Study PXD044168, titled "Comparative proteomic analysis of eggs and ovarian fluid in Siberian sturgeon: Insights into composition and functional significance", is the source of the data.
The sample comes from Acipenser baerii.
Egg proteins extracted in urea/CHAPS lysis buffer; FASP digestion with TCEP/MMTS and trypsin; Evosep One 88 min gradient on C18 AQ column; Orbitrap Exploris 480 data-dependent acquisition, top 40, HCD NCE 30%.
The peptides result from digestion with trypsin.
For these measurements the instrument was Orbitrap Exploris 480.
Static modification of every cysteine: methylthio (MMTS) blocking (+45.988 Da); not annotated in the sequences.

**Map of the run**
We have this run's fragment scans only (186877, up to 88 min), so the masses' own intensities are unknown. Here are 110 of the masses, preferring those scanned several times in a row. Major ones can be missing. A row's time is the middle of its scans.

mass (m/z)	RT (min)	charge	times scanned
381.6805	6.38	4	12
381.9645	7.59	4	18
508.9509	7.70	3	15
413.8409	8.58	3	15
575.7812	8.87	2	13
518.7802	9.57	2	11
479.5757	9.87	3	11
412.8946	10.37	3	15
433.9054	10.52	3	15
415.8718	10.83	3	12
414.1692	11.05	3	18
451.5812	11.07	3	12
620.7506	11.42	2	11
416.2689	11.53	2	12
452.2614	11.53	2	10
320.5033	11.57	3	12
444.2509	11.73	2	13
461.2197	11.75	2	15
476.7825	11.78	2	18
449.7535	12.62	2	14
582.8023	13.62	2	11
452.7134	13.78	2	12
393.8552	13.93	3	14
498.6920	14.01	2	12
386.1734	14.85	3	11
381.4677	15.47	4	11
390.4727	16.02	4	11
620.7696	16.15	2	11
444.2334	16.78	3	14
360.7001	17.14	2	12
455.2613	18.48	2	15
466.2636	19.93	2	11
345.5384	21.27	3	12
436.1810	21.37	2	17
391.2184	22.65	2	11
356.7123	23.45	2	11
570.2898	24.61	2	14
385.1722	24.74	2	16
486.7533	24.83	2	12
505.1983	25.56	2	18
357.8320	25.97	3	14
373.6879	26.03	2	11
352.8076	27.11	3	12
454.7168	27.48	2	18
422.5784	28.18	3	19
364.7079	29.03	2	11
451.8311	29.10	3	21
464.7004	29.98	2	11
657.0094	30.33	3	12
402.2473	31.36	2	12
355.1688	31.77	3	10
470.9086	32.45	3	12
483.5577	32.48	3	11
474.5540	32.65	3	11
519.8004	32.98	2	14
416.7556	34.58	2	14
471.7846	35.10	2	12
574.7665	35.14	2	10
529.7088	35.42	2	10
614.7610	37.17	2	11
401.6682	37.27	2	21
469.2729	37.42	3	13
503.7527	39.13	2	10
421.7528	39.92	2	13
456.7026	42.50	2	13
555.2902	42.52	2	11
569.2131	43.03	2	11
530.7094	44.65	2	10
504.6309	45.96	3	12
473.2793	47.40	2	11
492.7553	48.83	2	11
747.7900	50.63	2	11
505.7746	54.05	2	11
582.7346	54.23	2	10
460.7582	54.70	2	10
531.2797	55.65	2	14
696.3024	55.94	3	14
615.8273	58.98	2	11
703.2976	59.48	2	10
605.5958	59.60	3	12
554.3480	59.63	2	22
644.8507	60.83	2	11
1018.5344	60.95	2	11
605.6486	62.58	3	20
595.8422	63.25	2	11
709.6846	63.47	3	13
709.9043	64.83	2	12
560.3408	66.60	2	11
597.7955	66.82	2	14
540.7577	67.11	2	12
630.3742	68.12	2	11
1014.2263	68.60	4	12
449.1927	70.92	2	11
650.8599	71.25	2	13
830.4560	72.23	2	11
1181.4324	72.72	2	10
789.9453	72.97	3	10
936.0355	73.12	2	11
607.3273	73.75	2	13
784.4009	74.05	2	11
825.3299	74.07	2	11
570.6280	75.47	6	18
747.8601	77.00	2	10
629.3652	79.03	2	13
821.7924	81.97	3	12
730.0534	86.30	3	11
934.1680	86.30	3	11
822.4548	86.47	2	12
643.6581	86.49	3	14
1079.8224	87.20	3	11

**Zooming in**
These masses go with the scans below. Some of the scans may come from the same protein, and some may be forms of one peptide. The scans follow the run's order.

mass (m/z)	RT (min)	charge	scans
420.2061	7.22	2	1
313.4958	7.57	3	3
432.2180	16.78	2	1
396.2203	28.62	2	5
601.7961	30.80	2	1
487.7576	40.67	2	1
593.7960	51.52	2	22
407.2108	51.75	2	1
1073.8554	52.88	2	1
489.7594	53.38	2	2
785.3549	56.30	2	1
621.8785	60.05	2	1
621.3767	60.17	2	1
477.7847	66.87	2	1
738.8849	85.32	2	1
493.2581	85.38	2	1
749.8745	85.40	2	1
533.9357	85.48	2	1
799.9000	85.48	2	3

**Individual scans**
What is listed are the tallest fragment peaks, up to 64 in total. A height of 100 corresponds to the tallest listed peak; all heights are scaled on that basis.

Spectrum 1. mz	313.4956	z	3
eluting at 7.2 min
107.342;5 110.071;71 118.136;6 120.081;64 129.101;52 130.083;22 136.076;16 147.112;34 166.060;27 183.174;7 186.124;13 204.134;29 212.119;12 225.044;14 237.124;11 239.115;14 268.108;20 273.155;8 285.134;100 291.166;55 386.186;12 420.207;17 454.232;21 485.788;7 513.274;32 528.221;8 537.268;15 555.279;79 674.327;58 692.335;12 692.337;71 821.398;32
Interpretation: VFHTYSGK
Est. probability: 99%
From: Protein S100-A1 (EOD39_20526, A0A444UVB6, Acipenser ruthenus)
Peak annotations: 110.071 immonium H, 120.081 immonium F, 129.101 y1-H2O, 136.076 immonium Y, 147.112 y1, 186.124 y2-H2O, 204.134 y2, 239.115 HT internal, 273.155 y3-H2O, 285.134 FH internal, 291.166 y3, 386.186 FHT internal, 420.207 y7²⁺, 454.232 y4, 537.268 y5-H2O, 555.279 y5, 674.327 y6-H2O, 692.337 y6, 821.398 y7-H2O

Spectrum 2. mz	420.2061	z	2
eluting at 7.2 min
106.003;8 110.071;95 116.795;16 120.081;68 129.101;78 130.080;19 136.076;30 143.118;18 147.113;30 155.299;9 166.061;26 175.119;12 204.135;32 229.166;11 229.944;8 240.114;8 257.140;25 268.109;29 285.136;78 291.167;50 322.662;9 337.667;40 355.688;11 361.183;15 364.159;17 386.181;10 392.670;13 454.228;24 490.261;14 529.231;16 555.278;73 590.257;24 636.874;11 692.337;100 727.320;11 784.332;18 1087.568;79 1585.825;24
Compared with scan 1, this peptide measures about 99.07 Da lighter. Shared peaks include that scan's y1, y2, y3, y4, y5 and y6.
Interpretation: FHTYSGK
Est. probability: 99%
From: Protein S100-A1 (EOD39_20526, A0A444UVB6, Acipenser ruthenus)
Peak annotations: 110.071 immonium H, 120.081 immonium F, 129.101 y1-H2O, 136.076 immonium Y, 147.113 y1, 204.135 y2, 257.140 a2, 285.136 b2, 291.167 y3, 337.667 y6-H2O²⁺, 386.181 b3, 454.228 y4, 555.278 y5, 692.337 y6

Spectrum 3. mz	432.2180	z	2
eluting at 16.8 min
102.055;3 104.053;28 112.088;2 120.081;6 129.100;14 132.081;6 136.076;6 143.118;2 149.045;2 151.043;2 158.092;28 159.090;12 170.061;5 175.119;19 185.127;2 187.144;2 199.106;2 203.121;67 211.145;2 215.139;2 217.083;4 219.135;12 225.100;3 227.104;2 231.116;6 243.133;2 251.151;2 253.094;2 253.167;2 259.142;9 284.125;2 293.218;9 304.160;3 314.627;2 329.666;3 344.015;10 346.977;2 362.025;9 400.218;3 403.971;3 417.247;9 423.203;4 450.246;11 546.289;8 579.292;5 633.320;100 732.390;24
Interpretation: MVSELER
Est. probability: 99%
From: a variant or close relative of Protein S100-A1 (EOD39_20526, A0A444UVB6, Acipenser ruthenus)
Peak annotations: 102.055 immonium E, 104.053 immonium M, 112.088 immonium R-NH3, 158.092 y1-NH3, 175.119 y1, 203.121 a2, 215.139 EL-CO internal, 217.083 SE internal, 231.116 b2, 243.133 EL internal, 304.160 y2, 400.218 y3-NH3, 417.247 y3, 546.289 y4, 633.320 y5, 732.390 y6

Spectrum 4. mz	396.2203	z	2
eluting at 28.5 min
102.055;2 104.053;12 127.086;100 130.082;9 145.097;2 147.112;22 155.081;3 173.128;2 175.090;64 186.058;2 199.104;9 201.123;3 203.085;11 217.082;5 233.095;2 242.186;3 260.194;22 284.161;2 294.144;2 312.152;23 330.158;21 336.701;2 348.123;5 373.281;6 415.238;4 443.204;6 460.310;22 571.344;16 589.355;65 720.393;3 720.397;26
Interpretation: AMESLIK
Est. probability: 99%
From: Protein S100-A1 (EOD39_20526, A0A444UVB6, Acipenser ruthenus)
Peak annotations: 102.055 immonium E, 104.053 immonium M, 147.112 y1, 173.128 SL-CO internal, 175.090 a2, 201.123 SL internal, 203.085 b2, 217.082 ES internal, 242.186 y2-H2O, 260.194 y2, 348.123 MES internal, 373.281 y3, 460.310 y4, 571.344 y5-H2O, 589.355 y5, 720.397 y6

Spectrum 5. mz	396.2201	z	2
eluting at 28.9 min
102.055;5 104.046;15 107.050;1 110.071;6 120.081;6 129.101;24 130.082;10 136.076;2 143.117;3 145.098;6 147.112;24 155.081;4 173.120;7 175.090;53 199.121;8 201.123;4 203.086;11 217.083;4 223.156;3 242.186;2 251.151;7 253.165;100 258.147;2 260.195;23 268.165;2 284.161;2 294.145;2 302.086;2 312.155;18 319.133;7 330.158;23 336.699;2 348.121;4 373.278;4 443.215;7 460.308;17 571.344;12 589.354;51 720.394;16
Same precursor as scan 4 and at about the same time. The peaks in common include scan 4's b2, y1, y2, y3, y4, y5 and y6.
Interpretation: AMESLIK
Est. probability: 99%
From: Protein S100-A1 (EOD39_20526, A0A444UVB6, Acipenser ruthenus)
Peak annotations: 102.055 immonium E, 129.101 y1-H2O, 147.112 y1, 175.090 a2, 201.123 SL internal, 203.086 b2, 217.083 ES internal, 242.186 y2-H2O, 260.195 y2, 348.121 MES internal, 373.278 y3, 460.308 y4, 571.344 y5-H2O, 589.354 y5, 720.394 y6

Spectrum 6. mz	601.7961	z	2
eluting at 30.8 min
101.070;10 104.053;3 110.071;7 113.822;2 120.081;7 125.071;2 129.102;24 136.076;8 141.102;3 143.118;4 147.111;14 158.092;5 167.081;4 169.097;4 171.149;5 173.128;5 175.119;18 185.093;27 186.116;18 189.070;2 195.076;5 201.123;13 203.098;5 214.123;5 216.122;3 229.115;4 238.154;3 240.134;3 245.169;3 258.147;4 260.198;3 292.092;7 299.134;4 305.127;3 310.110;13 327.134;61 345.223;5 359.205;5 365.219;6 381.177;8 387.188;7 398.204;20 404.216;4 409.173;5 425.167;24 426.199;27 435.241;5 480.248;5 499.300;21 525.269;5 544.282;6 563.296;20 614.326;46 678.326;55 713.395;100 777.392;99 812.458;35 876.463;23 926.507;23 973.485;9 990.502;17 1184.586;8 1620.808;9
Interpretation: DPNVVDQIM[+15.9949]R
Est. probability: 99%
From: Protein S100-A1 (EOD39_20526, A0A444UVB6, Acipenser ruthenus)
Peak annotations: 101.070 immonium Q, 104.053 immonium M, 158.092 y1-NH3, 175.119 y1, 185.093 a2, 195.076 b2-H2O, 299.134 a3, 305.127 y2-NH3, 327.134 b3, 398.204 a4, 409.173 b4-NH3, 426.199 b4, 435.241 y3, 499.300 y4-CH4SO, 525.269 b5, 544.282 y9²⁺, 563.296 y4, 614.326 y5-CH4SO, 678.326 y5, 713.395 y6-CH4SO, 777.392 y6, 812.458 y7-CH4SO, 876.463 y7, 926.507 y8-CH4SO, 973.485 y8-NH3, 990.502 y8

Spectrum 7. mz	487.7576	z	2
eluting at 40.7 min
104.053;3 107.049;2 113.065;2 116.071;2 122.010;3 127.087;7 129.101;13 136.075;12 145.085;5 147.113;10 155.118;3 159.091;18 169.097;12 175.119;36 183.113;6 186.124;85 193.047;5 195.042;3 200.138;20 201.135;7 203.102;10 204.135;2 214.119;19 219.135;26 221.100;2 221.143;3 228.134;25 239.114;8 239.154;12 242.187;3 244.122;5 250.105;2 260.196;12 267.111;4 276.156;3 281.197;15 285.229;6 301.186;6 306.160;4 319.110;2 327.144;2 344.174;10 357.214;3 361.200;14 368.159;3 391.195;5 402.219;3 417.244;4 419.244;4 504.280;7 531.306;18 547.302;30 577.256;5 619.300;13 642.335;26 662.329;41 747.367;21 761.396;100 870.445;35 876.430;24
Interpretation: NVVDQIMR
Est. probability: 99%
From: Protein S100-A1 (EOD39_20526, A0A444UVB6, Acipenser ruthenus)
Peak annotations: 104.053 immonium M, 175.119 y1, 186.124 a2, 214.119 b2, 306.160 y2, 402.219 y3-NH3, 419.244 y3, 547.302 y4, 662.329 y5, 761.396 y6

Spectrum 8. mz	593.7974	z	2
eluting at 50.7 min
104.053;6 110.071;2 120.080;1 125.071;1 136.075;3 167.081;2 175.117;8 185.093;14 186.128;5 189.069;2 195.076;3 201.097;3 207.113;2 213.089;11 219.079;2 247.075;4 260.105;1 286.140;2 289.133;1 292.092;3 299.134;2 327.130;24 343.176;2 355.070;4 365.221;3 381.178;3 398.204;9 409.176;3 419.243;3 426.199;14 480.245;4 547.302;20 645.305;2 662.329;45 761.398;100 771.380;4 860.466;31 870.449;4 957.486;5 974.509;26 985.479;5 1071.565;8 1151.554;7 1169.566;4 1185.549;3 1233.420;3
Relative to scan 6, this peptide measures about 16.00 Da lighter. Recurring here: that scan's b3, b4 and y1. Shifted by that mass: scan 6's y3 to 419.243, y4 to 547.302, y5 to 662.329, y6 to 761.398, y7 to 860.466.
Interpretation: DPNVVDQIMR
Est. probability: 99%
From: Protein S100-A1 (EOD39_20526, A0A444UVB6, Acipenser ruthenus)
Peak annotations: 104.053 immonium M, 175.117 y1, 185.093 a2, 195.076 b2-H2O, 213.089 b2, 289.133 y2-NH3, 299.134 a3, 327.130 b3, 398.204 a4, 409.176 b4-NH3, 419.243 y3, 426.199 b4, 547.302 y4, 645.305 y5-NH3, 662.329 y5, 761.398 y6, 860.466 y7, 957.486 y8-NH3, 974.509 y8, 1071.565 y9

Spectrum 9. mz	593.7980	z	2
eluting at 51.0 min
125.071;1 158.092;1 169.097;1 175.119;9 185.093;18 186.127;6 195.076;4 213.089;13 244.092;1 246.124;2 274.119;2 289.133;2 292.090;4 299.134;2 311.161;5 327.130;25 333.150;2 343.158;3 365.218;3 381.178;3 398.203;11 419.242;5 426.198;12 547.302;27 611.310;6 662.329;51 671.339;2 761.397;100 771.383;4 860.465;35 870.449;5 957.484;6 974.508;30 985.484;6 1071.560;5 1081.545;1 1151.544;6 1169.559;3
Same precursor as scan 8 and at about the same time. Shared peaks include scan 8's y1, y3, y4, y5, y6, y7, y8 and y9.
Interpretation: DPNVVDQIMR
Est. probability: 99%
From: Protein S100-A1 (EOD39_20526, A0A444UVB6, Acipenser ruthenus)
Peak annotations: 158.092 y1-NH3, 175.119 y1, 185.093 a2, 195.076 b2-H2O, 213.089 b2, 244.092 DQ internal, 289.133 y2-NH3, 299.134 a3, 327.130 b3, 398.203 a4, 419.242 y3, 426.198 b4, 547.302 y4, 662.329 y5, 761.397 y6, 860.465 y7, 957.484 y8-NH3, 974.508 y8, 1071.560 y9

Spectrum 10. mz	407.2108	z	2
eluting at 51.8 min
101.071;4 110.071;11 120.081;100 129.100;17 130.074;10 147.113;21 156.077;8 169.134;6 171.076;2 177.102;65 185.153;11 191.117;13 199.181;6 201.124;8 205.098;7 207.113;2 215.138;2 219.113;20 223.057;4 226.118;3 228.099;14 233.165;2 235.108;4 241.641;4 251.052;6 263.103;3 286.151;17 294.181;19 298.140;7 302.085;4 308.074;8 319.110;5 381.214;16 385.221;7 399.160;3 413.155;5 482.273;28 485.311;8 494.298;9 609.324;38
Interpretation: GFDLSFK
Est. probability: 99%
From: Dolichyl-diphosphooligosaccharide--protein glycosyltransferase 48 kDa subunit (ddost, A0AAD8CUZ6, Acipenser oxyrinchus)
Peak annotations: 120.081 immonium F, 147.113 y1, 177.102 a2, 201.124 LS internal, 205.098 b2, 207.113 SF-CO internal, 235.108 SF internal, 263.103 FD internal, 294.181 y2, 381.214 y3, 494.298 y4, 609.324 y5

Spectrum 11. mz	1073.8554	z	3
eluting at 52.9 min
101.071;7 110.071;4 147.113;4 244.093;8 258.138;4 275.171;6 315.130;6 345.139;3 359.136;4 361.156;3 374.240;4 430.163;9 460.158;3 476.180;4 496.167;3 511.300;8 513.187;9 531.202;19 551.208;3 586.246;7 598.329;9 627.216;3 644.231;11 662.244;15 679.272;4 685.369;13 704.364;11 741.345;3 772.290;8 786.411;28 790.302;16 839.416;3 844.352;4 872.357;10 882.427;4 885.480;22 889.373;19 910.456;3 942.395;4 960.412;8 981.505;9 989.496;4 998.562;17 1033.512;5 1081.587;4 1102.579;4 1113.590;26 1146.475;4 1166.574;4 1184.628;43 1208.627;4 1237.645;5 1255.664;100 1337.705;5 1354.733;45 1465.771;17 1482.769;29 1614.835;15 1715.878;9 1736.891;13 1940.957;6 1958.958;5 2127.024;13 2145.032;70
Interpretation: TAVIDHHNYDISDPGEHTLIVADPESLMK at M+2
Est. probability: 60%
From: Dolichyl-diphosphooligosaccharide--protein glycosyltransferase 48 kDa subunit (ddost, A0AAD8CUZ6, Acipenser oxyrinchus), if the peptide is right
Peak annotations: 110.071 immonium H, 147.113 y1, 704.364 y6, 989.496 y9, 1102.579 y10, 1736.891 y16

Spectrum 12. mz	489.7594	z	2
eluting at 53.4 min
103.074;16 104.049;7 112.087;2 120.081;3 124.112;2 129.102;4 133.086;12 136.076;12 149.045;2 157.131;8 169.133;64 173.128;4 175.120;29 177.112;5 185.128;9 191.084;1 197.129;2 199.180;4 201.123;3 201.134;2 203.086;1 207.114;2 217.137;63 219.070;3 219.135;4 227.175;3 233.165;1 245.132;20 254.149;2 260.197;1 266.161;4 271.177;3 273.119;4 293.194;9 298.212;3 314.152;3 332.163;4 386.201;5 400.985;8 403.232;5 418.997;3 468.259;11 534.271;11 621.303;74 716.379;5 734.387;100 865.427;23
Interpretation: LMISMLDR
Est. probability: 95%
From: Sorcin-like (SRI, A0AAD8LRU3, Acipenser oxyrinchus)
Peak annotations: 112.087 immonium R-NH3, 173.128 IS-CO internal, 175.120 y1, 201.123 IS internal, 217.137 a2, 245.132 b2, 273.119 y2-NH3, 314.152 MIS-H2O internal, 332.163 MIS internal, 386.201 y3-NH3, 403.232 y3, 534.271 y4, 621.303 y5, 716.379 y6-H2O, 734.387 y6, 865.427 y7

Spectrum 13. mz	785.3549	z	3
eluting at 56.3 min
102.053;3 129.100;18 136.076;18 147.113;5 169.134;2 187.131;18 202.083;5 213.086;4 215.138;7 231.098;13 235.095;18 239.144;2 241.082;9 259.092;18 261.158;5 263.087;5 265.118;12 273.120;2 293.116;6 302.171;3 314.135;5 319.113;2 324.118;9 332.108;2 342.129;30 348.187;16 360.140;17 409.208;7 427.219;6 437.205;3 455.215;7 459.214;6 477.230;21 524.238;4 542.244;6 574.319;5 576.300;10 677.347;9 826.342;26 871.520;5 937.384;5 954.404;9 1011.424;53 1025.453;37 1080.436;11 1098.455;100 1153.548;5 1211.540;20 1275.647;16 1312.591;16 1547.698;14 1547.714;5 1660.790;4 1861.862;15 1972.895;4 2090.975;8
Interpretation: CLTQSNISGSYKPFNIETCR at M+1
Est. probability: 90%
From: Sorcin-like (SRI, A0AAD8LRU3, Acipenser oxyrinchus)
Peak annotations: 136.076 immonium Y, 213.086 y3²⁺, 235.095 a2, 263.087 b2, 324.118 y2, 1025.453 y8, 1153.548 y9, 1547.698 y13, 1660.790 y14, 1861.862 y16, 1972.895 y17-NH3, 2090.975 y18

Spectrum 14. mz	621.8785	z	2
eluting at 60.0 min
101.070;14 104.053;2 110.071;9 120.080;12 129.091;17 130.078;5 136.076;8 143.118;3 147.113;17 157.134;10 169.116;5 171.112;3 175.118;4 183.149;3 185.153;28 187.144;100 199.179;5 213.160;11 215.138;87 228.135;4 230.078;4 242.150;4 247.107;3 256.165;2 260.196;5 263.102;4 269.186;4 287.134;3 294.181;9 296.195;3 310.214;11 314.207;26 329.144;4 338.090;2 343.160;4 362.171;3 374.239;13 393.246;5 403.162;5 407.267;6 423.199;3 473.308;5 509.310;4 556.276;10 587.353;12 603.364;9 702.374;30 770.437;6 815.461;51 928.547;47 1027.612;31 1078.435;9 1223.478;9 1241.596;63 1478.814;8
Interpretation: TLVLLDNVNIK at M+1
Est. probability: 99%
From: Dolichyl-diphosphooligosaccharide--protein glycosyltransferase 48 kDa subunit (ddost, A0AAD8CUZ6, Acipenser oxyrinchus)
Peak annotations: 147.113 y1, 187.144 a2, 213.160 LV internal, 215.138 b2, 228.135 NI internal, 230.078 DN internal, 260.196 y2, 294.181 y5²⁺, 296.195 b3-H2O, 314.207 b3, 329.144 DNV internal, 343.160 LDN internal, 374.239 y3, 473.308 y4, 587.353 y5, 702.374 y6, 815.461 y7, 928.547 y8, 1027.612 y9

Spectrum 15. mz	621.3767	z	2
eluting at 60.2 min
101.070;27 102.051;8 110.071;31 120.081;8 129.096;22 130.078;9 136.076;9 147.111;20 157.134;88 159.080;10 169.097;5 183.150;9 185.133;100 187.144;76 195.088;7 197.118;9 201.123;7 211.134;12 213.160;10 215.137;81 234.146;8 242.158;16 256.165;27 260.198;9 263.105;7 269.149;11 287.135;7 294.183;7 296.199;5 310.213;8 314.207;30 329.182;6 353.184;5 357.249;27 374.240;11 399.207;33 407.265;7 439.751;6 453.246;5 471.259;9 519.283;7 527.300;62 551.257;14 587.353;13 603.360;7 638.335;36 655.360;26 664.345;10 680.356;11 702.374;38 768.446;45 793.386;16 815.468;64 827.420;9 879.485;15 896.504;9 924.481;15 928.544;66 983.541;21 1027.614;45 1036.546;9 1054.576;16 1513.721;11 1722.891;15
Interpretation: TLVLLDNVNIK
Est. probability: 99%
From: Dolichyl-diphosphooligosaccharide--protein glycosyltransferase 48 kDa subunit (ddost, A0AAD8CUZ6, Acipenser oxyrinchus)
Peak annotations: 147.111 y1, 187.144 a2, 215.137 b2, 260.198 y2, 294.183 y5²⁺, 296.199 b3-H2O, 314.207 b3, 374.240 y3, 587.353 y5, 702.374 y6, 815.468 y7, 928.544 y8, 1027.614 y9

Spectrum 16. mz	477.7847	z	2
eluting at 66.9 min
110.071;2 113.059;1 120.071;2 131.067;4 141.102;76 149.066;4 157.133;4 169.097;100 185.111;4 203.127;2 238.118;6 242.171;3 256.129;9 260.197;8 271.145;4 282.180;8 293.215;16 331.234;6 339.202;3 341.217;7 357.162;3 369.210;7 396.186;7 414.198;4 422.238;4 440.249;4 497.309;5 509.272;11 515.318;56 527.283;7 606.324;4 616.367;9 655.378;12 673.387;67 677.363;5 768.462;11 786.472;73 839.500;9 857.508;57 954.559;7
Interpretation: none found

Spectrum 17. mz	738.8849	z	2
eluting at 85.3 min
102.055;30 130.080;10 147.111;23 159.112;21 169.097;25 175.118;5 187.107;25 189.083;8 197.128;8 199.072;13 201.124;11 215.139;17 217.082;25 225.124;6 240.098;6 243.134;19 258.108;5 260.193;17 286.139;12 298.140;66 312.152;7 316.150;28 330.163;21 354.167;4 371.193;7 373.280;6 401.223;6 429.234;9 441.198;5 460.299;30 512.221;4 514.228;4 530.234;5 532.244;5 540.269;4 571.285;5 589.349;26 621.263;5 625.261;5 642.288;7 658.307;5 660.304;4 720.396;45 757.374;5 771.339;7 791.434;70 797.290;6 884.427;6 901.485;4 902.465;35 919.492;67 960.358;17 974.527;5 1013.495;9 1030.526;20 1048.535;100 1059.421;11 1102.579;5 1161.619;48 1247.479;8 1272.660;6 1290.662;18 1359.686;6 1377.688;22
Against scan 4, the neutral mass is about 685.33 Da heavier. Shared peaks include that scan's y1, y3 and y6.
Interpretation: VSELEQAMESLIK
Est. probability: 99%
From: Protein S100-A1 (EOD39_20526, A0A444UVB6, Acipenser ruthenus)
Peak annotations: 102.055 immonium E, 147.111 y1, 159.112 a2, 169.097 b2-H2O, 187.107 b2, 199.072 SE-H2O internal, 201.124 SL internal, 215.139 EL-CO internal, 217.082 SE internal, 225.124 EL-H2O internal, 240.098 EQ-H2O internal, 243.134 EL internal, 258.108 EQ internal, 298.140 b3-H2O, 316.150 b3, 371.193 LEQ internal, 373.280 y3, 429.234 b4, 540.269 b5-H2O, 720.396 y6, 757.374 b7, 791.434 y7, 901.485 y8-H2O, 902.465 y8-NH3, 919.492 y8, 1030.526 y9-H2O, 1048.535 y9, 1161.619 y10, 1272.660 y11-H2O, 1290.662 y11, 1359.686 y12-H2O, 1377.688 y12
Apparently also in the isolation window: DIGMVYTEQCDR, charge 2, m/z 738.30; its peaks: 175.118 y1, 286.139 b3, 797.290 y6, 960.358 y7, 1059.421 y8, 1247.479 y10

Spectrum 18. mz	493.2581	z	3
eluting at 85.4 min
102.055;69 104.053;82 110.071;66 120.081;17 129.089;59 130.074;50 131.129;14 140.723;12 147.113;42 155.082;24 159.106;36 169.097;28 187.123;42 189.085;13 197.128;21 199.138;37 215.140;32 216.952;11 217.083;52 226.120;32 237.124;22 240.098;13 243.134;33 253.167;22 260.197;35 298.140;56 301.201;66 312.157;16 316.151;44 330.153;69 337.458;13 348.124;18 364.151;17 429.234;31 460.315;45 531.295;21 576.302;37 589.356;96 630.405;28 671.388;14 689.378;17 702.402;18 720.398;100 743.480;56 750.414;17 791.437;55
Interpretation: VSELEQAMESLIK at M+1
Est. probability: 99%
From: Protein S100-A1 (EOD39_20526, A0A444UVB6, Acipenser ruthenus)
Peak annotations: 102.055 immonium E, 104.053 immonium M, 147.113 y1, 169.097 b2-H2O, 260.197 y2, 298.140 b3-H2O, 316.151 b3, 348.124 MES internal, 429.234 b4, 460.315 y4, 589.356 y5, 720.398 y6, 791.437 y7

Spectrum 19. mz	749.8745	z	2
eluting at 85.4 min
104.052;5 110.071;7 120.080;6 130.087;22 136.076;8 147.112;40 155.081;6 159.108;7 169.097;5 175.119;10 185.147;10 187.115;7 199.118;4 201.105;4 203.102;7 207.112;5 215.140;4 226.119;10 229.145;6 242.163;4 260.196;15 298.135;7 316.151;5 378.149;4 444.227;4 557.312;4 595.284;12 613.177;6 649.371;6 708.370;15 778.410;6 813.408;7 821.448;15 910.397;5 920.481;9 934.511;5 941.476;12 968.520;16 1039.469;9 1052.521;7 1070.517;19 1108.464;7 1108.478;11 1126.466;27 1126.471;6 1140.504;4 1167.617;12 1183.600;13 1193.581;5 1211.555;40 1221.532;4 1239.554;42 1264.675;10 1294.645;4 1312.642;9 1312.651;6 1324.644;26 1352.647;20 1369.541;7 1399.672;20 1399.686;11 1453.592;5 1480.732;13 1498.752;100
Against scan 17, this peptide measures about 21.98 Da heavier. The peaks in common include that scan's b3 and y1. Moved by the same mass: scan 17's y7 to 813.408, y8 to 941.476, y9 to 1070.517, y10 to 1183.600, y11 to 1312.642.
Interpretation: VSELEQAMESLIK with a sodium ion in place of a proton (+21.982 Da) (unlocalised)
Est. probability: 90%
From: Protein S100-A1 (EOD39_20526, A0A444UVB6, Acipenser ruthenus)
Peak annotations: 104.052 immonium M, 130.087 y1-NH3, 147.112 y1, 169.097 b2-H2O, 260.196 y2, 298.135 b3-H2O, 316.151 b3, 813.408 y7, 941.476 y8, 1052.521 y9-H2O, 1070.517 y9, 1108.464 b10-H2O, 1126.471 b10, 1183.600 y10, 1211.555 a11, 1221.532 b11-H2O, 1239.554 b11, 1294.645 y11-H2O, 1312.642 y11, 1324.644 a12, 1352.647 b12, 1399.672 y12, 1498.752 parent

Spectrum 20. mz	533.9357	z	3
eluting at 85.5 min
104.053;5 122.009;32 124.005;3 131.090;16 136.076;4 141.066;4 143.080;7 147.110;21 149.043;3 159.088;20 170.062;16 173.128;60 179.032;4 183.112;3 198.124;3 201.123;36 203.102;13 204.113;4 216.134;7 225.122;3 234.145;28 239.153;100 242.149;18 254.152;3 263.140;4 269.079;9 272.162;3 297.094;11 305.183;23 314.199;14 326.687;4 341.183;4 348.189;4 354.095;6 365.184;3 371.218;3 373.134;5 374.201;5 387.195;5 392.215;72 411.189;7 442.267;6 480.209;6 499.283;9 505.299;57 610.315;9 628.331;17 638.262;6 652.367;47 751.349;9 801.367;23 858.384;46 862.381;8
Interpretation: SLLQGELGCFLSASK at M+1
Est. probability: 99%
From: Protein S100-A1 (EOD39_20526, A0A444UVB6, Acipenser ruthenus)
Peak annotations: 173.128 a2, 183.112 b2-H2O, 201.123 b2, 216.134 y2-H2O, 234.145 y2, 242.149 LQ internal, 254.152 LSA-H2O internal, 272.162 LSA internal, 305.183 y3, 326.687 y6²⁺, 348.189 FLS internal, 354.095 GCF internal, 374.201 y4-H2O, 392.215 y4, 442.267 b4, 499.283 b5, 505.299 y5, 610.315 b6-H2O, 628.331 b6, 652.367 y6, 801.367 y7, 858.384 y8

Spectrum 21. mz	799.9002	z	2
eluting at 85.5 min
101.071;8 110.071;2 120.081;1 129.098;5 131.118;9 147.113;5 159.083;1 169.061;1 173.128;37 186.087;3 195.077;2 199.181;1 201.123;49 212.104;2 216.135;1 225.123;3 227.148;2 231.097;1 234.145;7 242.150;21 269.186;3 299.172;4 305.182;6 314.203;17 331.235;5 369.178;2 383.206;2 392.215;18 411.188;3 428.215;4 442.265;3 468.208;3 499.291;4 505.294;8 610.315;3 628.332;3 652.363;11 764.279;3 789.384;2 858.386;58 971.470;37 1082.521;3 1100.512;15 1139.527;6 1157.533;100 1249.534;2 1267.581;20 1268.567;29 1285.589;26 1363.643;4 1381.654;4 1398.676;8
Interpretation: SLLQGELGCFLSASK
Est. probability: 99%
From: Protein S100-A1 (EOD39_20526, A0A444UVB6, Acipenser ruthenus)
Peak annotations: 101.071 immonium Q, 120.081 immonium F, 147.113 y1, 173.128 a2, 186.087 QG internal, 201.123 b2, 216.135 y2-H2O, 234.145 y2, 242.150 LQ internal, 299.172 LQG internal, 305.182 y3, 392.215 y4, 428.215 LQGE internal, 442.265 b4, 499.291 b5, 505.294 y5, 610.315 b6-H2O, 628.332 b6, 652.363 y6, 858.386 y8, 971.470 y9, 1100.512 y10, 1139.527 y11-H2O, 1157.533 y11, 1267.581 y12-H2O, 1268.567 y12-NH3, 1285.589 y12, 1381.654 y13-NH3, 1398.676 y13

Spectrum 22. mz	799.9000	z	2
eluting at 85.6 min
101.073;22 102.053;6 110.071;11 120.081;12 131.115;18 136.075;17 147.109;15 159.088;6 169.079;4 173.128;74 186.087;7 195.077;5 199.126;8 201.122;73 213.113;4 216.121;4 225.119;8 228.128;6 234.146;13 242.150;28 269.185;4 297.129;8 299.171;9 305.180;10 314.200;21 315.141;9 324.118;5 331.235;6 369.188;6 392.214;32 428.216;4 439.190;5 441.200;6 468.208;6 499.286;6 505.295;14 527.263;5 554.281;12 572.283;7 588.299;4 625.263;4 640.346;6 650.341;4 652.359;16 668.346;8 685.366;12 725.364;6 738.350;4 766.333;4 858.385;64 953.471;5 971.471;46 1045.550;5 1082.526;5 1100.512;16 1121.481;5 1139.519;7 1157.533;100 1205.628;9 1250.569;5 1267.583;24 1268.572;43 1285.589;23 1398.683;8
The same precursor as scan 21 and at about the same time. The peaks in common include scan 21's y5, y6, y8, y9, y10, y11, y12 and y13.
Interpretation: SLLQGELGCFLSASK
Est. probability: 99%
From: Protein S100-A1 (EOD39_20526, A0A444UVB6, Acipenser ruthenus)
Peak annotations: 120.081 immonium F, 173.128 a2, 186.087 QG internal, 201.122 b2, 234.146 y2, 242.150 LQ internal, 299.171 LQG internal, 305.180 y3, 392.214 y4, 428.216 LQGE internal, 499.286 b5, 505.295 y5, 652.359 y6, 858.385 y8, 953.471 y9-H2O, 971.471 y9, 1100.512 y10, 1139.519 y11-H2O, 1157.533 y11, 1267.583 y12-H2O, 1268.572 y12-NH3, 1285.589 y12, 1398.683 y13

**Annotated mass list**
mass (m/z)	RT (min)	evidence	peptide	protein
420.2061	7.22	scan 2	FHTYSGK	Protein S100-A1 (A0A444UVB6)
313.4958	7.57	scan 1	VFHTYSGK	Protein S100-A1 (A0A444UVB6)
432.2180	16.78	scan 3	MVSELER	a variant or close relative of Protein S100-A1 (A0A444UVB6)
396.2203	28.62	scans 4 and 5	AMESLIK	Protein S100-A1 (A0A444UVB6)
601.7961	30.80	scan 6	DPNVVDQIM[+15.9949]R	Protein S100-A1 (A0A444UVB6)
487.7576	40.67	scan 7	NVVDQIMR	Protein S100-A1 (A0A444UVB6)
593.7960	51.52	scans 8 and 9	DPNVVDQIMR	Protein S100-A1 (A0A444UVB6)
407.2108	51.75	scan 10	GFDLSFK	ddost
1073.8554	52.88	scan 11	TAVIDHHNYDISDPGEHTLIVADPESLMK at M+2 (uncertain)	ddost, if the peptide is right
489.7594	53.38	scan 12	LMISMLDR	SRI
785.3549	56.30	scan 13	CLTQSNISGSYKPFNIETCR at M+1	SRI
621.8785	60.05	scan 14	TLVLLDNVNIK at M+1	ddost
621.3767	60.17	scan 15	TLVLLDNVNIK	ddost
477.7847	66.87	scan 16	unknown	-
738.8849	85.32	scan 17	VSELEQAMESLIK	Protein S100-A1 (A0A444UVB6)
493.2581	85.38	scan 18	VSELEQAMESLIK at M+1	Protein S100-A1 (A0A444UVB6)
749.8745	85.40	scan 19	VSELEQAMESLIK and a sodium ion in place of a proton (+21.982 Da), position not fixed by the fragments	Protein S100-A1 (A0A444UVB6)
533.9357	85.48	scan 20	SLLQGELGCFLSASK at M+1	Protein S100-A1 (A0A444UVB6)
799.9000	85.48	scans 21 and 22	SLLQGELGCFLSASK	Protein S100-A1 (A0A444UVB6)

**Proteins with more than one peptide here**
- Scans 1, 2, 3, 4, 5, 6, 7, 8, 9, 17, 18, 19, 20, 21 and 22: 8 peptides of Protein S100-A1 (EOD39_20526, A0A444UVB6, Acipenser ruthenus) or of its close relatives.
- Scans 10, 14 and 15: 2 peptides of Dolichyl-diphosphooligosaccharide--protein glycosyltransferase 48 kDa subunit (ddost, A0AAD8CUZ6, Acipenser oxyrinchus). These scans cover residues 59-69 and 83-89 of its 468 residues. Scan 11 may belong here too.
- Scans 12 and 13: 2 peptides of Sorcin-like (SRI, A0AAD8LRU3, Acipenser oxyrinchus). These scans cover residues 59-86 of its 200 residues.